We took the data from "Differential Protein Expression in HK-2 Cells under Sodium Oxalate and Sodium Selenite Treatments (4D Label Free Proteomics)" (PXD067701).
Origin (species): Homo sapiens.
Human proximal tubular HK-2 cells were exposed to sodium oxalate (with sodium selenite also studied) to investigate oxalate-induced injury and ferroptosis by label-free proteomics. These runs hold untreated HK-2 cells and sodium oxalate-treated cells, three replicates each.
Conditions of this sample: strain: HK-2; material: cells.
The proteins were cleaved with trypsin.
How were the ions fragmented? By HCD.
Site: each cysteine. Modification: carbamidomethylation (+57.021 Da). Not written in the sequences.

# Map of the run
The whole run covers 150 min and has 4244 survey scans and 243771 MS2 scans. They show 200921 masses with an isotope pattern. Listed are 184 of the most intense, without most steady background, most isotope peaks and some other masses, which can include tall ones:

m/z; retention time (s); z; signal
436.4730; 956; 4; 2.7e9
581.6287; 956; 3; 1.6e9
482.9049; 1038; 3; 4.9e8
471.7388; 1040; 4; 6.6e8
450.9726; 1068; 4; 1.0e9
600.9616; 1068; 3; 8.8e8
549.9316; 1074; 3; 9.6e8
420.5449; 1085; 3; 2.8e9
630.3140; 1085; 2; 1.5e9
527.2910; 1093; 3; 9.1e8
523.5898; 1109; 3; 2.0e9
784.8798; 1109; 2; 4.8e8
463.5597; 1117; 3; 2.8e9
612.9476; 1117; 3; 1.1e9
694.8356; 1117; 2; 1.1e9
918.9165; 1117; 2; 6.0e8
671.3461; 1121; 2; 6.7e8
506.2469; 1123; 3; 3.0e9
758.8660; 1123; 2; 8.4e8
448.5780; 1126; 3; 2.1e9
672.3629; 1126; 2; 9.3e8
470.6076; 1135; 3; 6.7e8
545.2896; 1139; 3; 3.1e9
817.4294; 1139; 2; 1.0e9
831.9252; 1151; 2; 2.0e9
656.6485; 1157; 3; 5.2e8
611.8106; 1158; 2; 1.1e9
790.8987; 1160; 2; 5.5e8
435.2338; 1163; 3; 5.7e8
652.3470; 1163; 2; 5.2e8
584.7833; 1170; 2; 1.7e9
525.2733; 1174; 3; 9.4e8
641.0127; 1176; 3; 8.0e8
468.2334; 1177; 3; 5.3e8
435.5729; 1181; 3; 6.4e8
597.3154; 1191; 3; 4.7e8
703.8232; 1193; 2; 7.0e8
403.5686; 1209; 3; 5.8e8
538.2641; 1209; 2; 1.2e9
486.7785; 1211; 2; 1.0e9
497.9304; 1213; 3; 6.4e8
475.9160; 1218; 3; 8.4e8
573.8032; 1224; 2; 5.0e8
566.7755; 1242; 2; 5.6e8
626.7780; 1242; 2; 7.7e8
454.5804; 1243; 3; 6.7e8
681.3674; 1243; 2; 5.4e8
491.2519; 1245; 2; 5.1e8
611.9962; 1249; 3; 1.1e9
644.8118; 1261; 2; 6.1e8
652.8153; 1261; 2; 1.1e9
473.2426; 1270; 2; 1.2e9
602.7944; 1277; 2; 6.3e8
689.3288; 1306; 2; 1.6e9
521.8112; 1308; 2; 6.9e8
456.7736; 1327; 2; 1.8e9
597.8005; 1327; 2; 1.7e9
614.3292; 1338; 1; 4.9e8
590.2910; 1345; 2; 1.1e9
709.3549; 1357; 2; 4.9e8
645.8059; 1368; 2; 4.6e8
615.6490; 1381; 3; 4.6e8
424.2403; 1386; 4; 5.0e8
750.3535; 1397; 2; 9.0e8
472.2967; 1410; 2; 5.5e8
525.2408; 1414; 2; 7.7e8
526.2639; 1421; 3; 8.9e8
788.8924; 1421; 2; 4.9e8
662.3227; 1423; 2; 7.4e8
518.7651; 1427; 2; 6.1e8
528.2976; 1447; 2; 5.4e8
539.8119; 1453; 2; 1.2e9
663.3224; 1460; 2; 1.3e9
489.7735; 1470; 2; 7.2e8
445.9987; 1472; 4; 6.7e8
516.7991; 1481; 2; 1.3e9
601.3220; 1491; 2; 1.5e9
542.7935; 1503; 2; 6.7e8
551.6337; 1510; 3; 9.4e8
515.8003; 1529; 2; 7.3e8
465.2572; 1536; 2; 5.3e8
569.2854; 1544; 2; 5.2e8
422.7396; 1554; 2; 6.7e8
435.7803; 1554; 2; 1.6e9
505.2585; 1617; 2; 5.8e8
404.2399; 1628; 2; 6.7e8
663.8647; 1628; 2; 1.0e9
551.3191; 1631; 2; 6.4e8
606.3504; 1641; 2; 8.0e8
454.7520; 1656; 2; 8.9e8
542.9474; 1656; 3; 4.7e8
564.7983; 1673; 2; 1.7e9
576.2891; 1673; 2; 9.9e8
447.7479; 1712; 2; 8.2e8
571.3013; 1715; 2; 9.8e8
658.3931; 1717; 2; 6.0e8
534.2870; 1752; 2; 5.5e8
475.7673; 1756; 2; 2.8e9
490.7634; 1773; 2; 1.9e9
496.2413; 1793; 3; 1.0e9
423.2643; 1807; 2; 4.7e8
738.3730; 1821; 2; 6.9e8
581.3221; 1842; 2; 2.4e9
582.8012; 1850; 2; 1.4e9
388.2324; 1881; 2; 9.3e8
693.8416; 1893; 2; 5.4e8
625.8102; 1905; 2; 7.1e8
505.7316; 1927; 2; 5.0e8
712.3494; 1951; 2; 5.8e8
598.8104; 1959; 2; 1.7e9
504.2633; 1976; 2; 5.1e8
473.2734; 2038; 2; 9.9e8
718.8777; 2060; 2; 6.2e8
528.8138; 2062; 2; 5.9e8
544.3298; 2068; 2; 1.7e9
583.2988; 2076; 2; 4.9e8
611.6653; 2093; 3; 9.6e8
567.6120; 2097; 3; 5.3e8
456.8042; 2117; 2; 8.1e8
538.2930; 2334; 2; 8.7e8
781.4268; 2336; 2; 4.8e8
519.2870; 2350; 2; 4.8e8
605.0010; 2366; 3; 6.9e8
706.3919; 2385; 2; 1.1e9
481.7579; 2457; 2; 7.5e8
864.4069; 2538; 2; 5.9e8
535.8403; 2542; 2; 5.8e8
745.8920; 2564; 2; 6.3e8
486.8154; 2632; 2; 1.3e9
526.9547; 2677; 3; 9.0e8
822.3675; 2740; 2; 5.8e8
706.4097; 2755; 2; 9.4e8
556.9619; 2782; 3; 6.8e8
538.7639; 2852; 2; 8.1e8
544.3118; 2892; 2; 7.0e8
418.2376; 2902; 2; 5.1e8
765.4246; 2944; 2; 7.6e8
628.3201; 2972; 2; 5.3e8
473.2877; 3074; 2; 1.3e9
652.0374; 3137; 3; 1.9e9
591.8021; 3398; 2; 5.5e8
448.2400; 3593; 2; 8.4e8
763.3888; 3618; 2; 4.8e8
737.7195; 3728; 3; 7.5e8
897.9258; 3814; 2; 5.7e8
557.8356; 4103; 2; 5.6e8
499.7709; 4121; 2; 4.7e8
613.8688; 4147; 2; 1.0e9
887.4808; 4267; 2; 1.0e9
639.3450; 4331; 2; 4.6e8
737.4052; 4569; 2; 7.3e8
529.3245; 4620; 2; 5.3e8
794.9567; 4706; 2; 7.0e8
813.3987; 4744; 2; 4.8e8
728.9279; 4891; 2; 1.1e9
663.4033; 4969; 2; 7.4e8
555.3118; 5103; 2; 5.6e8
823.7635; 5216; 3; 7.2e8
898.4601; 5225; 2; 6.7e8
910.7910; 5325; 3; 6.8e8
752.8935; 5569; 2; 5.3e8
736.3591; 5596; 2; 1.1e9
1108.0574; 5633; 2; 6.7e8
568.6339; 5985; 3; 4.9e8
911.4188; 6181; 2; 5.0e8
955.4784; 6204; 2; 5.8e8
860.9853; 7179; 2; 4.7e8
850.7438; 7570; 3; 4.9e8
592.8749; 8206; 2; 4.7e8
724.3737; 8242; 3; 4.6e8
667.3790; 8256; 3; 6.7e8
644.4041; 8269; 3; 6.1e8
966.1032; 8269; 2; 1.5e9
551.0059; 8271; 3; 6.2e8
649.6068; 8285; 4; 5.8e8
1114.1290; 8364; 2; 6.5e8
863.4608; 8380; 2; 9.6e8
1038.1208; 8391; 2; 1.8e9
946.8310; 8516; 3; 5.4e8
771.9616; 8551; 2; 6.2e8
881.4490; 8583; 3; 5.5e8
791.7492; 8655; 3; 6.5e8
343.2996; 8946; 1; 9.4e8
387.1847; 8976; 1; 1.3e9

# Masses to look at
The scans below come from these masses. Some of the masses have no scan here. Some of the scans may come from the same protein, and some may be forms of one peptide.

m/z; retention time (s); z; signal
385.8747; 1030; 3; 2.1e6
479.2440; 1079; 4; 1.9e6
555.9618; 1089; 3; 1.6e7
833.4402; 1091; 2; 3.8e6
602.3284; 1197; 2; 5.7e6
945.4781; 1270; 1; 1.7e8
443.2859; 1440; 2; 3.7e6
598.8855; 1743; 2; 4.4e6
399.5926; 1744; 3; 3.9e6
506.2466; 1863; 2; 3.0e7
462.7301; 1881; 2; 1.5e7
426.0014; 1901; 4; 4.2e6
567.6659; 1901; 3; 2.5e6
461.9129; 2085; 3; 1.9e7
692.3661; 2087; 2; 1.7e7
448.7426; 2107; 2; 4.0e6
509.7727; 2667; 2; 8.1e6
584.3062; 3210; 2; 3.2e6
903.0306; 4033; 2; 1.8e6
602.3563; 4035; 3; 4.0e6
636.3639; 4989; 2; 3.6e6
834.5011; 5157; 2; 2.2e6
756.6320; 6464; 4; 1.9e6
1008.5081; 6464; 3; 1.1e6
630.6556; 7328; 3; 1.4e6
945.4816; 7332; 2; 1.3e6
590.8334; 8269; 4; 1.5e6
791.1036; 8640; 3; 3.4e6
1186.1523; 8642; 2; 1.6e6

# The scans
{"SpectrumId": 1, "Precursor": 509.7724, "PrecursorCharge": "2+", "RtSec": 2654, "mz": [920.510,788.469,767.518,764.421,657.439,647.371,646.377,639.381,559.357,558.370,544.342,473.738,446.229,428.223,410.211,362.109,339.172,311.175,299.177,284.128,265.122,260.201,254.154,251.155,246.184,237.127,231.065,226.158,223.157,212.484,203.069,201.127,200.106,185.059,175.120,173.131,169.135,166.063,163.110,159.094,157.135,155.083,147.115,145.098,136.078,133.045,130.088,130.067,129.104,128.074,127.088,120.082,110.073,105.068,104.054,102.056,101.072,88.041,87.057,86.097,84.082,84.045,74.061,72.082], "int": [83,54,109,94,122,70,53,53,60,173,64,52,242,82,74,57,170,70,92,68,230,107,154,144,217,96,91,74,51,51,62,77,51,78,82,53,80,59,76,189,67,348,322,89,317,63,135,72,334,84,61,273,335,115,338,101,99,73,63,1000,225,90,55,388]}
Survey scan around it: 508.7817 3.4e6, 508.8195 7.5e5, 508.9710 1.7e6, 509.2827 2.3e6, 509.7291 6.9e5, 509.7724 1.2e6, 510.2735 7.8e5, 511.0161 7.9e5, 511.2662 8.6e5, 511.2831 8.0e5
Interpretation: DDMVAQVLK
Est. probability: 85%
Protein: Isocitrate dehydrogenase [NADP], mitochondrial (IDH2, P48735)
Labelled peaks: V immonium 72.08, Q-NH3 immonium 84.05, K-NH3 immonium 84.08, L/I immonium 86.10, a1 88.04, Q immonium 101.07, M immonium 104.05, y1-H2O 129.10, y1-NH3 130.09, y1 147.12, a2 203.07, b2 231.07, y2 260.20, int VAQ 299.18, b3 362.11, y5 558.37, y6 657.44

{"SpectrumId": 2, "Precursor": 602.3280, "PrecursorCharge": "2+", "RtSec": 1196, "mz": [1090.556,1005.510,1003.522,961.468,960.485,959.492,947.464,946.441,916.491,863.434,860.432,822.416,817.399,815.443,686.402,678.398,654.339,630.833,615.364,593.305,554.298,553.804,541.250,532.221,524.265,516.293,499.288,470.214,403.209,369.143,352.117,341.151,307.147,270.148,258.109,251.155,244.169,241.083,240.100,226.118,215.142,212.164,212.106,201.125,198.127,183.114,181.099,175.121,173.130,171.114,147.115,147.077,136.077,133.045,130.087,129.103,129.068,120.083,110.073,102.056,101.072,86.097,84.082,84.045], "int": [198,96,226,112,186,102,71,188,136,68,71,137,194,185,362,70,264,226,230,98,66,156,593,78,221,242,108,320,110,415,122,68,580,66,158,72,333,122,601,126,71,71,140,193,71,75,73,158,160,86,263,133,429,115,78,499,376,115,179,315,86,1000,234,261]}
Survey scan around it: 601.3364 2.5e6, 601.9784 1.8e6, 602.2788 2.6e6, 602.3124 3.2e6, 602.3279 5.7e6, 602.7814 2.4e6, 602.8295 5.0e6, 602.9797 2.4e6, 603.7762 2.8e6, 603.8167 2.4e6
Interpretation: ISSTEAVLNNR
Est. probability: 99%
Protein: RNA-binding protein 27 (RBM27, Q9P2N5) (or a close relative)
Labelled peaks: E-H2O immonium 84.05, L/I immonium 86.10, E immonium 102.06, a2 173.13, y1 175.12, b2-H2O 183.11, b2 201.13, b3-H2O 270.15, y3 403.21, y4 516.29, y5 615.36, y6 686.40, y7 815.44, y8 916.49, y9 1003.52, y10 1090.56

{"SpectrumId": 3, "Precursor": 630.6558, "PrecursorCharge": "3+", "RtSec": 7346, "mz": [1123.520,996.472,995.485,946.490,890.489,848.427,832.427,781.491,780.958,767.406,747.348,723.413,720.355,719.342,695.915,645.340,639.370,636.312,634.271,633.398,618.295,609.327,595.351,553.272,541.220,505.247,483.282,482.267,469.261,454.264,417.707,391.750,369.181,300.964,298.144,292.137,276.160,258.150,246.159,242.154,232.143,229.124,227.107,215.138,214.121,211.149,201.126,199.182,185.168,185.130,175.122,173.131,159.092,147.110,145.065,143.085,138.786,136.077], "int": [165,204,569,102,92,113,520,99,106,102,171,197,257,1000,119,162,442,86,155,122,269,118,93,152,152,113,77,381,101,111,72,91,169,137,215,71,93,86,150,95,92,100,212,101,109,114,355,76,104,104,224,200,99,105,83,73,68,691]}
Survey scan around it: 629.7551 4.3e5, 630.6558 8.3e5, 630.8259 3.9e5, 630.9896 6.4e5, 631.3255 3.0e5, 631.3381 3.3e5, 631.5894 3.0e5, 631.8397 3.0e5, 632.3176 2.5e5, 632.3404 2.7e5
Interpretation: GDPEAALIQYLTNEEAR
Est. probability: 99%
Protein: RNA-binding protein 27 (RBM27, Q9P2N5)
Labelled peaks: Y immonium 136.08, a2 145.07, y1 175.12, y2 246.16, int PEA 298.14, int PEAA 369.18, int PEAAL 482.27, y9-H2O++ 553.27, int PEAALI 595.35, y5 618.30, b7-H2O 636.31, y6 719.34, b8 767.41, y7 832.43, y8 995.49

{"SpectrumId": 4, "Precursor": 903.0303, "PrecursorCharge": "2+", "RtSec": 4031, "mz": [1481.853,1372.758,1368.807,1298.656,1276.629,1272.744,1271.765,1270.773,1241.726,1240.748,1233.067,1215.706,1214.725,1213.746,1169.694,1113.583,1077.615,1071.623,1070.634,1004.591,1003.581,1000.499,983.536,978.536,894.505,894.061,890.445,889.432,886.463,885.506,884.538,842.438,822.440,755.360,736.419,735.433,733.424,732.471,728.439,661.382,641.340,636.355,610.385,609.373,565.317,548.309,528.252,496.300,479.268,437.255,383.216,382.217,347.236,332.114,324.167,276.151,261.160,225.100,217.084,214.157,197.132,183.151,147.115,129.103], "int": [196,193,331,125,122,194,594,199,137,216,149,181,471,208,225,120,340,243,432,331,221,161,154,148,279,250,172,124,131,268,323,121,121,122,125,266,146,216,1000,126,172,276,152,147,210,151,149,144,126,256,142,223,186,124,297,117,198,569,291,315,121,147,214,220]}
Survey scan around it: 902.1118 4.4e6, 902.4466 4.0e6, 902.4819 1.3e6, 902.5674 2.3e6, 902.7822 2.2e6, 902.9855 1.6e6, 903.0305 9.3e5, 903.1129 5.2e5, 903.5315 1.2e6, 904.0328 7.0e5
Interpretation: HSVLGAAVSVGVPQGVSLK
Est. probability: 99%
Protein: DnaJ homolog subfamily C member 11 (DNAJC11, Q9NVH1)
Labelled peaks: y1-H2O 129.10, y1 147.12, b2 225.10, b3 324.17, y3 347.24, b4 437.26, b6 565.32, b7 636.36, y7 728.44, b8 735.43, b9 822.44, y9 884.54, precursor-NH3++ 894.51, b11 978.54, y11 1070.63, b12 1077.62, y12 1169.69, y13 1240.75, y15 1368.81, y16 1481.85

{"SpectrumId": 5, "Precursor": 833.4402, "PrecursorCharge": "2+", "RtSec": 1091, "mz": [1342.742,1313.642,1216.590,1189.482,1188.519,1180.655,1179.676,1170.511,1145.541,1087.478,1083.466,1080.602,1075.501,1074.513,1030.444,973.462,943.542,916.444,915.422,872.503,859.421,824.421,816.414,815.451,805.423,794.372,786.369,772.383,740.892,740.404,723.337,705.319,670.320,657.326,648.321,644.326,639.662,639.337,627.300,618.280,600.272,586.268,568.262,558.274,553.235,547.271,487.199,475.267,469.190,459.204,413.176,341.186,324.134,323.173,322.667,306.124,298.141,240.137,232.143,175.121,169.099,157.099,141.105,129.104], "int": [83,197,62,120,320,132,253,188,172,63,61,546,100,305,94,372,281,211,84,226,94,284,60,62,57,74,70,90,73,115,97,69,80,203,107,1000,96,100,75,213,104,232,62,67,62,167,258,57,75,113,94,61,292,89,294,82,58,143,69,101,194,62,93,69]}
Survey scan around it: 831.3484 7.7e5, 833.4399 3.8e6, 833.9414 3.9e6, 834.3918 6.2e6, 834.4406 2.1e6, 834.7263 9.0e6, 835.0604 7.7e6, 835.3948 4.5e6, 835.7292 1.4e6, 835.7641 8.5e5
Interpretation: EGHYVHAGNIIATQR
Est. probability: 99%
Protein: Large ribosomal subunit protein bL27m (MRPL27, Q9P0M9)
Labelled peaks: y1 175.12, b3-H2O 306.12, b3 324.13, a4 459.20, b4-H2O 469.19, y4 475.27, b4 487.20, a5 558.27, b5-H2O 568.26, b5 586.27, b6-H2O 705.32, b6 723.34, y13++ 740.40, b7 794.37, precursor-H2O++ 824.42, y8 872.50, y9 943.54, y10 1080.60, y11 1179.68, y12 1342.74

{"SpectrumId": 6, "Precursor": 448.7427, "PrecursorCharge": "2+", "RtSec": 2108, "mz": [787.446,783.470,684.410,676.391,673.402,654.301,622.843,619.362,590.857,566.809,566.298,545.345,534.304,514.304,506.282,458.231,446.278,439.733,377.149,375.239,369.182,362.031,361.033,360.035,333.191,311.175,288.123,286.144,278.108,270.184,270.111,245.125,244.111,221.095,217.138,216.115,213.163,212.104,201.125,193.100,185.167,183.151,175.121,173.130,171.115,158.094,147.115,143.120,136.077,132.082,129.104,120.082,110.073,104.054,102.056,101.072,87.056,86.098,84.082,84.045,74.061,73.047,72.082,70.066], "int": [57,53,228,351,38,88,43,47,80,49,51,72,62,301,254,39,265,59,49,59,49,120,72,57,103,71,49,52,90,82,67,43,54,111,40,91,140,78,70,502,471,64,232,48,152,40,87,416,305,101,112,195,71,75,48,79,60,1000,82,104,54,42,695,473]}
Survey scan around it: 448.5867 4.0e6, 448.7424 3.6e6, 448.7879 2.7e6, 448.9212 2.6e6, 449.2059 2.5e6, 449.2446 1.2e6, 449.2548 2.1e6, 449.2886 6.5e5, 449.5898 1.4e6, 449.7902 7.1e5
Interpretation: GYGIMSIR
Est. probability: 85%
Protein: 2-oxoisovalerate dehydrogenase subunit alpha, mitochondrial (BCKDHA, P12694)
Labelled peaks: L/I immonium 86.10, M immonium 104.05, Y immonium 136.08, y1-NH3 158.09, y1 175.12, a2 193.10, b2 221.10, y3 375.24, precursor-H2O++ 439.73, y4 506.28, y5 619.36, y6 676.39

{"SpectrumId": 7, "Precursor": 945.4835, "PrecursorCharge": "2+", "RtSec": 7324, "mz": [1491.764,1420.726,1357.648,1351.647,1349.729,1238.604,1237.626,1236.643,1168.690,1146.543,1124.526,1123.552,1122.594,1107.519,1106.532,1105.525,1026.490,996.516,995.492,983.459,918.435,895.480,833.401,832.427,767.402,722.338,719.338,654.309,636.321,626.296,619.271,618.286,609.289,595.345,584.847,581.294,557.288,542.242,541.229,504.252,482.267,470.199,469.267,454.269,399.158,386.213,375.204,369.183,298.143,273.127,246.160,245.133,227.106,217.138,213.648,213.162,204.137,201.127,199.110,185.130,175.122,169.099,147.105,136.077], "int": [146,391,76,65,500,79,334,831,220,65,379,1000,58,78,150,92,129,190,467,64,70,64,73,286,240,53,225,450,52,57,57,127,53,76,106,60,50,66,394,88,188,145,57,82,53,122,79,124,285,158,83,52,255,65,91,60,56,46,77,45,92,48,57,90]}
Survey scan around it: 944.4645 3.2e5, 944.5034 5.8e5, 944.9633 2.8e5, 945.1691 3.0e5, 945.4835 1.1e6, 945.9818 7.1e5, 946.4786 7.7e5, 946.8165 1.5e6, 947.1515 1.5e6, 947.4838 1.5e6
Same neutral mass as scan 3, at another charge and at about the same time. The peaks in common include that scan's b8, y1, y2, y5, y6, y7 and y8.
Interpretation: GDPEAALIQYLTNEEAR
Est. probability: 99%
Protein: RNA-binding protein 27 (RBM27, Q9P2N5)
Labelled peaks: Y immonium 136.08, y1 175.12, int AL 185.13, int PE-CO 199.11, int PE 227.11, y2 246.16, int PEA 298.14, int PEAA 369.18, y3 375.20, b4 399.16, b5 470.20, int PEAAL 482.27, y4 504.25, b6 541.23, y5 618.29, b7 654.31, y6 719.34, b8 767.40, y7 832.43, b9 895.48, y8 995.49, y9-H2O 1105.53, y9-NH3 1106.53, y9 1123.55, y10 1236.64, y11 1349.73, y12 1420.73, y13 1491.76

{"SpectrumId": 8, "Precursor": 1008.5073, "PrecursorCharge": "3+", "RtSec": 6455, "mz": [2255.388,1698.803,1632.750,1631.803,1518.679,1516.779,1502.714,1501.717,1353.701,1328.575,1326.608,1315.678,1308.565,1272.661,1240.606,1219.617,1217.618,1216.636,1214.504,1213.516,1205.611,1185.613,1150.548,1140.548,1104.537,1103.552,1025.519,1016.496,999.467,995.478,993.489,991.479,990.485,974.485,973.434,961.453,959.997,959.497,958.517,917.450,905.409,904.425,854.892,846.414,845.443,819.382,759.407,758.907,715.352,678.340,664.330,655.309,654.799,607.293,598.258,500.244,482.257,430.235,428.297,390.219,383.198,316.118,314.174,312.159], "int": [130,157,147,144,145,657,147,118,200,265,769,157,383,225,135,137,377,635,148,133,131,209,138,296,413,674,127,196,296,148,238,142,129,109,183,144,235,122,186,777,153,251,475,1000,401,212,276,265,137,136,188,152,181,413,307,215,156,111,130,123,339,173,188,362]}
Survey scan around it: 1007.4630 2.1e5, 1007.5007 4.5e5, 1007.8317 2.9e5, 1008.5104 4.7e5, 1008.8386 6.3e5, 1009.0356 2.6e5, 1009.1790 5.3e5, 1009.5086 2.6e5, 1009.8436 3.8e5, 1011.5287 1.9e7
Interpretation: ESGGHHYVNMTLPVDAVISVAPEETWGK
Est. probability: 90%
Protein: Ufm1-specific protease 2 (UFSP2, Q9NUQ7)
Labelled peaks: int PVD 312.16, int PVDA 383.20, y3 390.22, y9-NH3++ 500.24, b11-H2O++ 598.26, b12-H2O++ 654.80, b15++ 819.38, y7 846.41, b16++ 854.89, b17++ 904.43, y8 917.45, b19-H2O++ 995.48, y9 1016.50, y10 1103.55, b11 1213.52, y11 1216.64, y12 1315.68, b12 1326.61

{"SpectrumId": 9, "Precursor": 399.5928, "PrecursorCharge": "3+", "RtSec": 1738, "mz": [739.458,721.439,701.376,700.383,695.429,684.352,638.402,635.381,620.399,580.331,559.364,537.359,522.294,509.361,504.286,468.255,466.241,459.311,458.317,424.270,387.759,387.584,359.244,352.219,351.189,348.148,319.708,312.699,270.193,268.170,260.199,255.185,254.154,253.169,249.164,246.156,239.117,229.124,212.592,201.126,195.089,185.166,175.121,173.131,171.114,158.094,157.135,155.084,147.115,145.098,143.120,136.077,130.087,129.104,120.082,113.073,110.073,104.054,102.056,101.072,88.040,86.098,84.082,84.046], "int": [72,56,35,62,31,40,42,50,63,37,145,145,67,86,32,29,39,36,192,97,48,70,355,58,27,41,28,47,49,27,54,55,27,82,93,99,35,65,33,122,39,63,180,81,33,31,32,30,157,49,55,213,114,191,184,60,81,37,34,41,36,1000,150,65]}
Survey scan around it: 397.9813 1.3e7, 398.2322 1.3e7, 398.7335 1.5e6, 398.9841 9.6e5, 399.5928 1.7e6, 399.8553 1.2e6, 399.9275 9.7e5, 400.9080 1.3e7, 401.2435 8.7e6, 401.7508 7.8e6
Interpretation: IRPGLTTVLAR
Est. probability: 99%
Protein: DnaJ homolog subfamily C member 11 (DNAJC11, Q9NVH1)
Labelled peaks: L/I immonium 86.10, int GL-CO 143.12, int PG 155.08, y1-NH3 158.09, int GL 171.11, int TV-CO 173.13, y1 175.12, int TV 201.13, y2 246.16, b2-NH3 253.17, int PGL 268.17, b2 270.19, b6++ 319.71, y3 359.24, b4 424.27, y4 458.32, a5 509.36, b5 537.36, y5 559.36, b6-H2O 620.40, b6 638.40, b7-H2O 721.44, b7 739.46

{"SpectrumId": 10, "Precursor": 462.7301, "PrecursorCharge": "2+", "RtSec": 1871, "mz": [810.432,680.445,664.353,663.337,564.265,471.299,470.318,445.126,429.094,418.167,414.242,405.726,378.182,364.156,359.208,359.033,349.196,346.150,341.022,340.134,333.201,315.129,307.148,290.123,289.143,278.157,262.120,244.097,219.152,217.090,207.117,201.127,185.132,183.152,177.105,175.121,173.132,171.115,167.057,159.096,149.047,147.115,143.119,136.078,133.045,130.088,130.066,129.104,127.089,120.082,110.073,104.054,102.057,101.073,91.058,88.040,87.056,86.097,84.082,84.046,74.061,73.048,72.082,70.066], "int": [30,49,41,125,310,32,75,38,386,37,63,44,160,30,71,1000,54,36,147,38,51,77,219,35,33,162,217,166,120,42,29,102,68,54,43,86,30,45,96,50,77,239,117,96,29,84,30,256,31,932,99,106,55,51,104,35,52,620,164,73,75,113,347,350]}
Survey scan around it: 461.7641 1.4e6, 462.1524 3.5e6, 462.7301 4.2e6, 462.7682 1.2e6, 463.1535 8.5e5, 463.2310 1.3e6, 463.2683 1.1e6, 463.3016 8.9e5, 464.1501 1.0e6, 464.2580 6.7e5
Interpretation: GGFVWACK
Est. probability: 99%
Protein: Isocitrate dehydrogenase [NADP], mitochondrial (IDH2, P48735)
Labelled peaks: V immonium 72.08, K-NH3 immonium 84.08, a2 87.06, F immonium 120.08, y1-H2O 129.10, y1-NH3 130.09, C(cam) immonium 133.05, y1 147.12, W immonium 159.10, b3 262.12, y2-NH3 290.12, y2 307.15, y3 378.18, y4 564.27, y5 663.34

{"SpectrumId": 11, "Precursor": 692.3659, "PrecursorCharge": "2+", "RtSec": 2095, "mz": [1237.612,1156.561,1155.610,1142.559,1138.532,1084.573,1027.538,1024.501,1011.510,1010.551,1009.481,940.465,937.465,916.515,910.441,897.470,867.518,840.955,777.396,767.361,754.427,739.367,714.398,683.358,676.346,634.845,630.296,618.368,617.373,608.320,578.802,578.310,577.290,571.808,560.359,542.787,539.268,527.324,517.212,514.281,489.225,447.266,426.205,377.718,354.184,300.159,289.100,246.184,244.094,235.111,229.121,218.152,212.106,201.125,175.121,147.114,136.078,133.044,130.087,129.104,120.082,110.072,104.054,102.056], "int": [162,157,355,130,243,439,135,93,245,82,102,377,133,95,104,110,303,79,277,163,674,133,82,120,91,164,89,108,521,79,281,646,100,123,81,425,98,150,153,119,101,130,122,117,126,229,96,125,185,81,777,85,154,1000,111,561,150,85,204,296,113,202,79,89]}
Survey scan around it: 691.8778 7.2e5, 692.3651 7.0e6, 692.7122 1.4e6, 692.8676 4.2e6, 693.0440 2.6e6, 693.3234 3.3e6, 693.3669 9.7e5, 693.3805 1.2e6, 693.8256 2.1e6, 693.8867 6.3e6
Interpretation: DLAGCIHGLSNVK
Est. probability: 99%
Protein: Isocitrate dehydrogenase [NADP], mitochondrial (IDH2, P48735)
Labelled peaks: H immonium 110.07, y1-H2O 129.10, y1-NH3 130.09, C(cam) immonium 133.04, y1 147.11, a2 201.13, b2 229.12, y2 246.18, int AGC 289.10, b3 300.16, y7++ 377.72, y4 447.27, y9++ 514.28, b5 517.21, y10++ 542.79, y11++ 578.31, y6 617.37, b6 630.30, y12++ 634.85, precursor-H2O++ 683.36, a7 739.37, y7 754.43, b7 767.36, y8 867.52, b9 937.47, b10 1024.50, y9 1027.54, y10 1084.57, b11 1138.53, y11 1155.61, b12 1237.61

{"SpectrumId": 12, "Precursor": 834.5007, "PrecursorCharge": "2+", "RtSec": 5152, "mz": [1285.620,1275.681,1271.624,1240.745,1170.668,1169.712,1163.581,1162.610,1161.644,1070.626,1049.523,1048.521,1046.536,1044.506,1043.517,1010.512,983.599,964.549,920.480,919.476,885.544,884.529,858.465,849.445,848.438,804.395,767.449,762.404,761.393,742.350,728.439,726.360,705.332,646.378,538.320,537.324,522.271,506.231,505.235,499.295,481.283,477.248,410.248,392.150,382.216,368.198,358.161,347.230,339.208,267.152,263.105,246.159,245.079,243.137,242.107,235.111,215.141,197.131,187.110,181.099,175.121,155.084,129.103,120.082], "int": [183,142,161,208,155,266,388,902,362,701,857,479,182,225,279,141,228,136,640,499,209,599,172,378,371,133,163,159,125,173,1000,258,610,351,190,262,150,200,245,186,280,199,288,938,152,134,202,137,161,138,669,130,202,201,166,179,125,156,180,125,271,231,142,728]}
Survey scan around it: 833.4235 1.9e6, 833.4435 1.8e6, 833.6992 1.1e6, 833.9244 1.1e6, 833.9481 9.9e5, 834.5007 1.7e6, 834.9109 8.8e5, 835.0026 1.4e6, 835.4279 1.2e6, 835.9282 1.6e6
Against scan 4, the neutral mass is about 137.06 Da lighter. Shared peaks include scan 4's y3, y7, y9, y11, y12 and y13. Moved by the same mass: that scan's b3 to 187.11 (b2 here), b7 to 499.30 (b6 here).
Interpretation: SVLGAAVSVGVPQGVSLK
Est. probability: 90%
Protein: DnaJ homolog subfamily C member 11 (DNAJC11, Q9NVH1)
Labelled peaks: y1-H2O 129.10, b2 187.11, b4-H2O 339.21, y3 347.23, b5-H2O 410.25, b6-H2O 481.28, b6 499.30, y7 728.44, y9 884.53, y10 983.60, y11 1070.63, y12 1169.71, y13 1240.75

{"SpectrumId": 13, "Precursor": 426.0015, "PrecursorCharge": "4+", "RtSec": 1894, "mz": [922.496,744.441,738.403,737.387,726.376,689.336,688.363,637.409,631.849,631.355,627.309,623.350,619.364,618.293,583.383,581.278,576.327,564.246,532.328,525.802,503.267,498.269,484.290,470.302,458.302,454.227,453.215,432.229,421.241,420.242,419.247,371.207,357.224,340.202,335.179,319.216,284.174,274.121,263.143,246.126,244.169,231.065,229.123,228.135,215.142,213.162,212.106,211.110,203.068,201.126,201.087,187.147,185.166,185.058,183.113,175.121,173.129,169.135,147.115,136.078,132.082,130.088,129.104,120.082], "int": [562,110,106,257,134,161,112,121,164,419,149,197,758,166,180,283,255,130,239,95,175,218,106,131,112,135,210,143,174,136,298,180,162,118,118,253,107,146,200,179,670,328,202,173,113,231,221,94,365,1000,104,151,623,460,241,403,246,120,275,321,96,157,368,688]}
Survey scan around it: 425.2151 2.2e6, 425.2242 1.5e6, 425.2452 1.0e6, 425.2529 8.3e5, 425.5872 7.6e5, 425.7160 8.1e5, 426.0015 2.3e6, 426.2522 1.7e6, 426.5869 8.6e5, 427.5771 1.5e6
Interpretation: IVLNPNKPVVEWHR
Est. probability: 99%
Protein: ADP-dependent glucokinase (ADPGK, Q9BRR6)
Labelled peaks: y1 175.12, a2 185.17, b2 213.16, y10+++ 421.24, y3 498.27, y8++ 525.80, y4 627.31, y10++ 631.36, y11++ 688.36, y5 726.38, y7 922.50

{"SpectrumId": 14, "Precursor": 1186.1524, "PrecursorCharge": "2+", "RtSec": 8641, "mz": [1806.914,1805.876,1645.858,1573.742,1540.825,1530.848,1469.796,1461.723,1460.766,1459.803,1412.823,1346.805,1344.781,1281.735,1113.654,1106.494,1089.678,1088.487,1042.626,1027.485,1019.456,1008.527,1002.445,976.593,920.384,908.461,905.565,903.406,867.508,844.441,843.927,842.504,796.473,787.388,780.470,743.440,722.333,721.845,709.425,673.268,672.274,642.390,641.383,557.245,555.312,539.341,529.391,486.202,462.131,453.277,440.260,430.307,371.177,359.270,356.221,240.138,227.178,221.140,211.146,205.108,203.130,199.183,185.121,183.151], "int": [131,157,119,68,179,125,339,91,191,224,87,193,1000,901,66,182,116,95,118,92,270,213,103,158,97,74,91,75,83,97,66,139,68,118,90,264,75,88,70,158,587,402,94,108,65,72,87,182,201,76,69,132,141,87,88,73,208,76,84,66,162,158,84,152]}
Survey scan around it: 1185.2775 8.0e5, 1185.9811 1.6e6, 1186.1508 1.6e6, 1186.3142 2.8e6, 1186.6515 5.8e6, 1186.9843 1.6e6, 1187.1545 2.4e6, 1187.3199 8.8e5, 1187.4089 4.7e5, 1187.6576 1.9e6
Interpretation: LLEPICDADPSALANYVVALVK
Est. probability: 99%
Protein: RNA-binding protein 27 (RBM27, Q9P2N5)
Labelled peaks: a2 199.18, b2 227.18, b3 356.22, y3 359.27, int PIC 371.18, y4 430.31, b4 453.28, int CDAD 462.13, int PICDA 557.25, int PICDAD 672.27, y8 905.57, y9 976.59, y19++ 1008.53, b9 1027.49, y10 1089.68, y13 1344.78, y14 1459.80, y15 1530.85, y16 1645.86, y17 1805.88

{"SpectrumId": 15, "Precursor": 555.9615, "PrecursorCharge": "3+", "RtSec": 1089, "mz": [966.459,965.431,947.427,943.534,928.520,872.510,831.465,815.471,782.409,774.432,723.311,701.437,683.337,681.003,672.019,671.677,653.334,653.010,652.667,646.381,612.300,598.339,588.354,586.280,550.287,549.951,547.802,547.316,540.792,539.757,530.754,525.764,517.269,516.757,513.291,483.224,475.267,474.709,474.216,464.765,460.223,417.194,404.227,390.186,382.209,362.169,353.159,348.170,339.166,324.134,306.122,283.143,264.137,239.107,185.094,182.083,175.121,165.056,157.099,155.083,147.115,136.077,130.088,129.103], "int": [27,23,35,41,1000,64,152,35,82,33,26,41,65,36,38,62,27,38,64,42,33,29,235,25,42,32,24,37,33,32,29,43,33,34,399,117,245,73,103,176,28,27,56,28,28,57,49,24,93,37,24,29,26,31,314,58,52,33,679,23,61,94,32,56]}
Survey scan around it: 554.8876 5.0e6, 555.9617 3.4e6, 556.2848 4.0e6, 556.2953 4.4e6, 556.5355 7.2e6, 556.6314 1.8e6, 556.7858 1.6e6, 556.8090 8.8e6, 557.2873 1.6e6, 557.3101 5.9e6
Same neutral mass as scan 5, at another charge and at about the same time. The peaks in common include scan 5's b3, y1, y4, y8 and y9.
Interpretation: EGHYVHAGNIIATQR
Est. probability: 99%
Protein: Large ribosomal subunit protein bL27m (MRPL27, Q9P0M9)
Labelled peaks: Y immonium 136.08, y1 175.12, b3-H2O 306.12, b3 324.13, b6-H2O++ 353.16, b6++ 362.17, y3 404.23, b8-H2O++ 417.19, b9-H2O++ 474.22, b9-NH3++ 474.71, y4 475.27, b9++ 483.22, b10-H2O++ 530.75, b10++ 539.76, y10++ 540.79, precursor-H2O+++ 549.95, precursor-NH3+++ 550.29, y5 588.35, y6 701.44, b6 723.31, y7 815.47, y8 872.51, y9 943.53, b9-H2O 947.43, b9 965.43

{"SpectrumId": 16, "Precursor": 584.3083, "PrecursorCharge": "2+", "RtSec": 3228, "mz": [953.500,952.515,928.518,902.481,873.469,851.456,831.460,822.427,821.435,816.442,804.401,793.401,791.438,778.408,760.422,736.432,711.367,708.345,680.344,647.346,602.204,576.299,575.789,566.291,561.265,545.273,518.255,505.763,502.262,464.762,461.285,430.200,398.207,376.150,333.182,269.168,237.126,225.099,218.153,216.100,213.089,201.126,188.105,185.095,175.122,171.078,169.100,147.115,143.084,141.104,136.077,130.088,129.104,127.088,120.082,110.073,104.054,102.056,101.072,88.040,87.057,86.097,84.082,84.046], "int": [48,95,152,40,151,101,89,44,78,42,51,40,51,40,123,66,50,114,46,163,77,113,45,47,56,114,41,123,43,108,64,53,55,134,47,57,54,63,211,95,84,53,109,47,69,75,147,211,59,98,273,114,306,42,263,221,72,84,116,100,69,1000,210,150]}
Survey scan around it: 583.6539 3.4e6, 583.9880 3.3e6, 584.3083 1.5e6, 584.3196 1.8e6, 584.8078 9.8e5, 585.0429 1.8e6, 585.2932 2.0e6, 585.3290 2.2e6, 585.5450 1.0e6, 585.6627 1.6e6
Interpretation: NTTDFLDTIK
Est. probability: 70%
Protein: Isocitrate dehydrogenase [NADP], mitochondrial (IDH2, P48735), if the peptide is right
Labelled peaks: K-NH3 immonium 84.08, L/I immonium 86.10, a1 87.06, D immonium 88.04, F immonium 120.08, y1-H2O 129.10, y1-NH3 130.09, y1 147.12, a2 188.11, b2 216.10, precursor-NH3++ 575.79, y6 736.43, y7 851.46, y8 952.52

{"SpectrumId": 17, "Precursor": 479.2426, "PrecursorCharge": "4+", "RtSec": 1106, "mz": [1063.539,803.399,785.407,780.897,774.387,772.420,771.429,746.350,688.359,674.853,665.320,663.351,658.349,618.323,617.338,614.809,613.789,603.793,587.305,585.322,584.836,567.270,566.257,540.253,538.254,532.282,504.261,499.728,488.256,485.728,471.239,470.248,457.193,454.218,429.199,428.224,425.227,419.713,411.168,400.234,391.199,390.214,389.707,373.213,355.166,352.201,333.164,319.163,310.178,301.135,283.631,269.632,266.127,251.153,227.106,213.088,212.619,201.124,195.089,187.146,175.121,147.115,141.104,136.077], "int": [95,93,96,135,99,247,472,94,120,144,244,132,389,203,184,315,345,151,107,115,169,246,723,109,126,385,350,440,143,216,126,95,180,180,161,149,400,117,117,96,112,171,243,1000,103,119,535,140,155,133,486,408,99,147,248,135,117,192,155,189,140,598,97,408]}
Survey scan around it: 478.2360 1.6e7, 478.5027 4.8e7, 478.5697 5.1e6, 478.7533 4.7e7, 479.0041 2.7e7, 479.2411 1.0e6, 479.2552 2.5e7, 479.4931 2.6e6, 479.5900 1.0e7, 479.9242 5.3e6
Interpretation: HQHHLQGCLDALGHYK
Est. probability: 99%
Protein: 5-taurinomethyluridine-[tRNA] synthase subunit GTPB3, mitochondrial (GTPBP3, Q969Y2)
Labelled peaks: Y immonium 136.08, y1 147.12, b2 266.13, y2 310.18, b6++ 391.20, b7++ 419.71, int LGHY 471.24, b8++ 499.73, y4 504.26, b4 540.25, y10++ 567.27, b10++ 613.79, y5 617.34, y7-H2O 785.41, y7 803.40

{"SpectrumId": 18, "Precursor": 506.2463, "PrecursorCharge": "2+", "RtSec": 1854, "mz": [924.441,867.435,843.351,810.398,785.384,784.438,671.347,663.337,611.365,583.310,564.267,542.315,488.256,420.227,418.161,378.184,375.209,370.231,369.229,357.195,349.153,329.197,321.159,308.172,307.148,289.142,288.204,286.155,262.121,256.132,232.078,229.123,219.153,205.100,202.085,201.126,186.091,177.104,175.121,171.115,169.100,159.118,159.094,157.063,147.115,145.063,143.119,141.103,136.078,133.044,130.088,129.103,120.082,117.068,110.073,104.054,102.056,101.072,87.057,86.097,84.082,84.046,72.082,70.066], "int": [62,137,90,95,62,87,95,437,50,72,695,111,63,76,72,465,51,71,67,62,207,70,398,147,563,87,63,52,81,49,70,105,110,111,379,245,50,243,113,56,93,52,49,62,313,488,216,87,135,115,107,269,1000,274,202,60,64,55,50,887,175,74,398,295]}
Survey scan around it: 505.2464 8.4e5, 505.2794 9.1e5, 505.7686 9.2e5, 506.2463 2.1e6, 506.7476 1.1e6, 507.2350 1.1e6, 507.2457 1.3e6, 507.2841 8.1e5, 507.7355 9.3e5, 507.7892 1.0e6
Against scan 10, this peptide measures about 87.03 Da heavier. The peaks in common include scan 10's y1, y2, y3, y4 and y5. Shifted by that mass: that scan's b3 to 349.15 (b4 here).
Interpretation: SGGFVWACK
Est. probability: 99%
Protein: Isocitrate dehydrogenase [NADP], mitochondrial (IDH2, P48735)
Labelled peaks: V immonium 72.08, K-NH3 immonium 84.08, a2 117.07, F immonium 120.08, y1-H2O 129.10, y1-NH3 130.09, C(cam) immonium 133.04, b2 145.06, y1 147.12, W immonium 159.09, int GF-CO 177.10, b3 202.09, int GF 205.10, int AC 232.08, int GGF 262.12, y2 307.15, a4 321.16, b4 349.15, int VWA 357.20, y3 378.18, int WAC 418.16, y4 564.27, y5 663.34, y7 867.44

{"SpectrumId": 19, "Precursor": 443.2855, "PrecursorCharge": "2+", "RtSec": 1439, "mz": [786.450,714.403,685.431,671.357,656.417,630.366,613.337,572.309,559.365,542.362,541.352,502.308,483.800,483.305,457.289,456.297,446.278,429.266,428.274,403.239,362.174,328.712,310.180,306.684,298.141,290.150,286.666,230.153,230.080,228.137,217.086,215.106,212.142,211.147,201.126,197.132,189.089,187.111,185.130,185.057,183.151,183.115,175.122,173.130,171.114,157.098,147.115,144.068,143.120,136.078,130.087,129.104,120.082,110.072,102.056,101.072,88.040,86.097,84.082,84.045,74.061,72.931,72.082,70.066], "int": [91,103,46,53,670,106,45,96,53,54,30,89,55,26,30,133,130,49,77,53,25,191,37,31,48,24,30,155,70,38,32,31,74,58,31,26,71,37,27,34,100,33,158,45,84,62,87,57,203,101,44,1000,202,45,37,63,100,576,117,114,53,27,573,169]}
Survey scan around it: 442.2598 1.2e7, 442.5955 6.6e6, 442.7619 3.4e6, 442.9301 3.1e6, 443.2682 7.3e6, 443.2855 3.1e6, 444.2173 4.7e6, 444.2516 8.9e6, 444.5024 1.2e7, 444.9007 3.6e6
Interpretation: TKPITIGR
Est. probability: 95%
Protein: Isocitrate dehydrogenase [NADP], mitochondrial (IDH2, P48735)
Labelled peaks: P immonium 70.07, a1 74.06, K-NH3 immonium 84.08, L/I immonium 86.10, y1 175.12, b2-H2O 212.14, b2 230.15, b3-NH3 310.18, y6++ 328.71, y4 446.28, y5-H2O 541.35, y5 559.37, y6 656.42

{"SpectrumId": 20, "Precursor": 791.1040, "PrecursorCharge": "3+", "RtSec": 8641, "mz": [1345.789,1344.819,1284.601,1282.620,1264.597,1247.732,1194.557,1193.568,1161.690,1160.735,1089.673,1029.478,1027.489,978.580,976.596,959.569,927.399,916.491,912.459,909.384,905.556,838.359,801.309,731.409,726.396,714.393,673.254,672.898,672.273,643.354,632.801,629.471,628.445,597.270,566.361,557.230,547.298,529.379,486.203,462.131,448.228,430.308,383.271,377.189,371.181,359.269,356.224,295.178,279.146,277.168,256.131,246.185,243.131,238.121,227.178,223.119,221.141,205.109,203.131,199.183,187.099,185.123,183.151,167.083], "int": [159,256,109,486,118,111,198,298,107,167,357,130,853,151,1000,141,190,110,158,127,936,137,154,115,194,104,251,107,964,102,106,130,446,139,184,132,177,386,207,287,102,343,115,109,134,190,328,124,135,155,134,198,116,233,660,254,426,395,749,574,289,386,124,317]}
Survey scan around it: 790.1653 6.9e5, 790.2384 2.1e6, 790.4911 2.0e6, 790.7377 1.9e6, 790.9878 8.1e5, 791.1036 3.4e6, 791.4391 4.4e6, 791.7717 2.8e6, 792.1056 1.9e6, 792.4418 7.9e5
The same neutral mass as scan 14, at another charge and at about the same time. Shared peaks include that scan's b2, b3, b9, y3, y4, y8, y9 and y10.
Interpretation: LLEPICDADPSALANYVVALVK
Est. probability: 99%
Protein: RNA-binding protein 27 (RBM27, Q9P2N5)
Labelled peaks: a2 199.18, b2 227.18, int PSA-H2O 238.12, y2 246.19, int PSA 256.13, b3 356.22, y3 359.27, int PIC 371.18, int NYV 377.19, int VVAL 383.27, y4 430.31, int ANYV 448.23, int CDAD 462.13, y5 529.38, b5 566.36, y6 628.45, int PICDAD 672.27, y13++ 672.90, b6 726.40, y8 905.56, b8 912.46, y9-NH3 959.57, y9 976.60, b9 1027.49, y10 1089.67, b11-H2O 1193.57, b12-H2O 1264.60, b12 1282.62, y13 1344.82

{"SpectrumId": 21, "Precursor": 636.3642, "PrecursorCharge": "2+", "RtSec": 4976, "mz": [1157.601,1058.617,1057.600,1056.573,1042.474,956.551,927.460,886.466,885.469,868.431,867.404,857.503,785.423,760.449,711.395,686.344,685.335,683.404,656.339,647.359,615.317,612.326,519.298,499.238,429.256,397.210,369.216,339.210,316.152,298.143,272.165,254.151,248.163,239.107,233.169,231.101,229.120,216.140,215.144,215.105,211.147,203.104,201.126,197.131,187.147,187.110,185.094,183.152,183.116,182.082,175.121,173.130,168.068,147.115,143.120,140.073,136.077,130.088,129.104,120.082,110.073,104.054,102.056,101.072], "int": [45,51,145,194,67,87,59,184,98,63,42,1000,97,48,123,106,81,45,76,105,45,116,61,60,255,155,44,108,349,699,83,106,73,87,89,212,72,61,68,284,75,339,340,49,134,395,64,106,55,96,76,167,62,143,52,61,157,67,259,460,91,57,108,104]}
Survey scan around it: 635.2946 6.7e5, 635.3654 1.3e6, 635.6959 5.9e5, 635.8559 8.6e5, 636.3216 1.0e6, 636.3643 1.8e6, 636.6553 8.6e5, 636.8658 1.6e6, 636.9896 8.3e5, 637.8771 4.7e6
Interpretation: DVTVPLQCLVK
Est. probability: 99%
Protein: DnaJ homolog subfamily C member 11 (DNAJC11, Q9NVH1)
Labelled peaks: Q immonium 101.07, y1-H2O 129.10, y1-NH3 130.09, y1 147.12, int VT-CO 173.13, int VT-H2O 183.12, int PL-CO 183.15, a2 187.11, int VP 197.13, int VT 201.13, int PL 211.15, b2 215.11, b3-H2O 298.14, b3 316.15, b4-H2O 397.21, y7++ 429.26, int PLQC 499.24, y4 519.30, int PLQCL 612.33, y5 647.36, int PLQCLV 711.40, y6 760.45, y7 857.50, y8 956.55, y9 1057.60

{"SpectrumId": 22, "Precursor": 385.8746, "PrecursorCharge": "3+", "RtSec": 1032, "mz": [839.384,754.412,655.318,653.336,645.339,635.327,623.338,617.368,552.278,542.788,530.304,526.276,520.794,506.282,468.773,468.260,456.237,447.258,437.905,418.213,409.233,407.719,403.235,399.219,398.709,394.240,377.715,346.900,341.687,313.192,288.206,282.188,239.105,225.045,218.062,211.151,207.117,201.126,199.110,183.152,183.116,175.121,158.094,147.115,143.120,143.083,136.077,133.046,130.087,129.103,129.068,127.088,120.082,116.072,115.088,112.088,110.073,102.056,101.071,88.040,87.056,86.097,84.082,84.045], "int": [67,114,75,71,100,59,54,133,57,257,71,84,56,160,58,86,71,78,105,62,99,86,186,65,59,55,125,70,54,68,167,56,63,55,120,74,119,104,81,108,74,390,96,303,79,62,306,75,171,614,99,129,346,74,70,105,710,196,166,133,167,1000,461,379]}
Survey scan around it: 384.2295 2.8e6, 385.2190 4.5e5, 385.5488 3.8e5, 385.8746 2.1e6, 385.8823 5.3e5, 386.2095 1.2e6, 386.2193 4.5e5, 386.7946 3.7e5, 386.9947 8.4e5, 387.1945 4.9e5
Compared with scan 11, the neutral mass is about 228.12 Da lighter. Recurring here: that scan's y1, y4, y6, y7, y7++ and y10++.
Interpretation: AGCIHGLSNVK
Est. probability: 99%
Protein: Isocitrate dehydrogenase [NADP], mitochondrial (IDH2, P48735)
Labelled peaks: K-NH3 immonium 84.08, L/I immonium 86.10, N immonium 87.06, a2 101.07, H immonium 110.07, b2 129.07, y1-H2O 129.10, y1-NH3 130.09, C(cam) immonium 133.05, y1 147.12, y7++ 377.72, y4 447.26, y10++ 542.79, y6 617.37, y7 754.41

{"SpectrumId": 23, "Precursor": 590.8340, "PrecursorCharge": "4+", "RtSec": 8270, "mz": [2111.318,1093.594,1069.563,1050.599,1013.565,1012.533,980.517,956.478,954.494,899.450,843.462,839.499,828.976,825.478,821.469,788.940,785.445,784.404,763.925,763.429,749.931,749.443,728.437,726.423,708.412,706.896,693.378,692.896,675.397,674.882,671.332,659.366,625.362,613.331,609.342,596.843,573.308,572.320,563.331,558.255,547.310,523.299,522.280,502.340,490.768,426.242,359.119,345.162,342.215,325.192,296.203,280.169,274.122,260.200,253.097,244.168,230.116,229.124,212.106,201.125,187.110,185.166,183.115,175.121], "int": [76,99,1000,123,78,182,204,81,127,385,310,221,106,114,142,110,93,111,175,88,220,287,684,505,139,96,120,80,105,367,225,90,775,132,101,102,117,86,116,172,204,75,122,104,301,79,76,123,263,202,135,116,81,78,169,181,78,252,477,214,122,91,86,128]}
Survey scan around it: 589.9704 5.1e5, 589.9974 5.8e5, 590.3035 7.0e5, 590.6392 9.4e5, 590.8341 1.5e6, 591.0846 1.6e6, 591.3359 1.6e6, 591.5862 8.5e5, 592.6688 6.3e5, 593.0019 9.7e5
Interpretation: AKDQDILDLVGVLHDPETLLR
Est. probability: 99%
Protein: Porphobilinogen deaminase (HMBS, P08397)
Labelled peaks: y1 175.12, b2-NH3 183.12, int DQD 359.12, y8++ 490.77, y4 502.34, y9++ 547.31, b5 558.26, y10++ 596.84, y11++ 625.36, b6 671.33, y12++ 674.88, y6 728.44, y14++ 788.94, y7 843.46, b8 899.45, y8 980.52, b9 1012.53, y9 1093.59

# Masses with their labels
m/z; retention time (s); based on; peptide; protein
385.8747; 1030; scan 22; AGCIHGLSNVK; IDH2
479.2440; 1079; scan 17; HQHHLQGCLDALGHYK; GTPBP3
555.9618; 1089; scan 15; EGHYVHAGNIIATQR; MRPL27
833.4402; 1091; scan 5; EGHYVHAGNIIATQR; MRPL27
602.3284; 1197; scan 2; ISSTEAVLNNR; RBM27 (or a close relative)
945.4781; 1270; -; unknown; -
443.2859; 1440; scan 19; TKPITIGR; IDH2
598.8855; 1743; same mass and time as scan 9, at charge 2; IRPGLTTVLAR; DNAJC11
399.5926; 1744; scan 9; IRPGLTTVLAR; DNAJC11
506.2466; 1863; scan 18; SGGFVWACK; IDH2
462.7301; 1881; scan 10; GGFVWACK; IDH2
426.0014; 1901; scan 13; IVLNPNKPVVEWHR; ADPGK
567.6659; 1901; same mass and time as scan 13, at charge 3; IVLNPNKPVVEWHR; ADPGK
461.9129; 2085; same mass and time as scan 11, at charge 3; DLAGCIHGLSNVK; IDH2
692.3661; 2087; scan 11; DLAGCIHGLSNVK; IDH2
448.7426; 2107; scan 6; GYGIMSIR; BCKDHA
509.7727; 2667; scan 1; DDMVAQVLK; IDH2
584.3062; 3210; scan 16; NTTDFLDTIK (uncertain); IDH2, if the peptide is right
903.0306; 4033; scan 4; HSVLGAAVSVGVPQGVSLK; DNAJC11
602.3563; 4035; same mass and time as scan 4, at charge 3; HSVLGAAVSVGVPQGVSLK; DNAJC11
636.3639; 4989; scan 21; DVTVPLQCLVK; DNAJC11
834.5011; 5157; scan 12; SVLGAAVSVGVPQGVSLK; DNAJC11
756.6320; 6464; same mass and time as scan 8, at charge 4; ESGGHHYVNMTLPVDAVISVAPEETWGK; UFSP2
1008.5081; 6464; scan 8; ESGGHHYVNMTLPVDAVISVAPEETWGK; UFSP2
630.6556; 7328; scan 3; GDPEAALIQYLTNEEAR; RBM27
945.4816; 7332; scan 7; GDPEAALIQYLTNEEAR; RBM27
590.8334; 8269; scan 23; AKDQDILDLVGVLHDPETLLR; HMBS
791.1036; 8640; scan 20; LLEPICDADPSALANYVVALVK; RBM27
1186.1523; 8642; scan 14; LLEPICDADPSALANYVVALVK; RBM27

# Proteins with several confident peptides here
- Scans 1, 10, 11, 18, 19 and 22: 6 peptides of Isocitrate dehydrogenase [NADP], mitochondrial (IDH2, P48735). These scans cover residues 165-172, 291-299, 301-309 and 414-426 of its 452 residues. Scan 16 may belong here too.
- Scans 2, 3, 7, 14 and 20: 3 peptides of RNA-binding protein 27 (RBM27, Q9P2N5). These scans cover residues 16-37, 636-652 and 655-665 of its 1060 residues. 1 of the peptides could also come from a close relative.
- Scans 4, 9, 12 and 21: 4 peptides of DnaJ homolog subfamily C member 11 (DNAJC11, Q9NVH1). These scans cover residues 250-260, 346-364 and 487-497 of its 559 residues.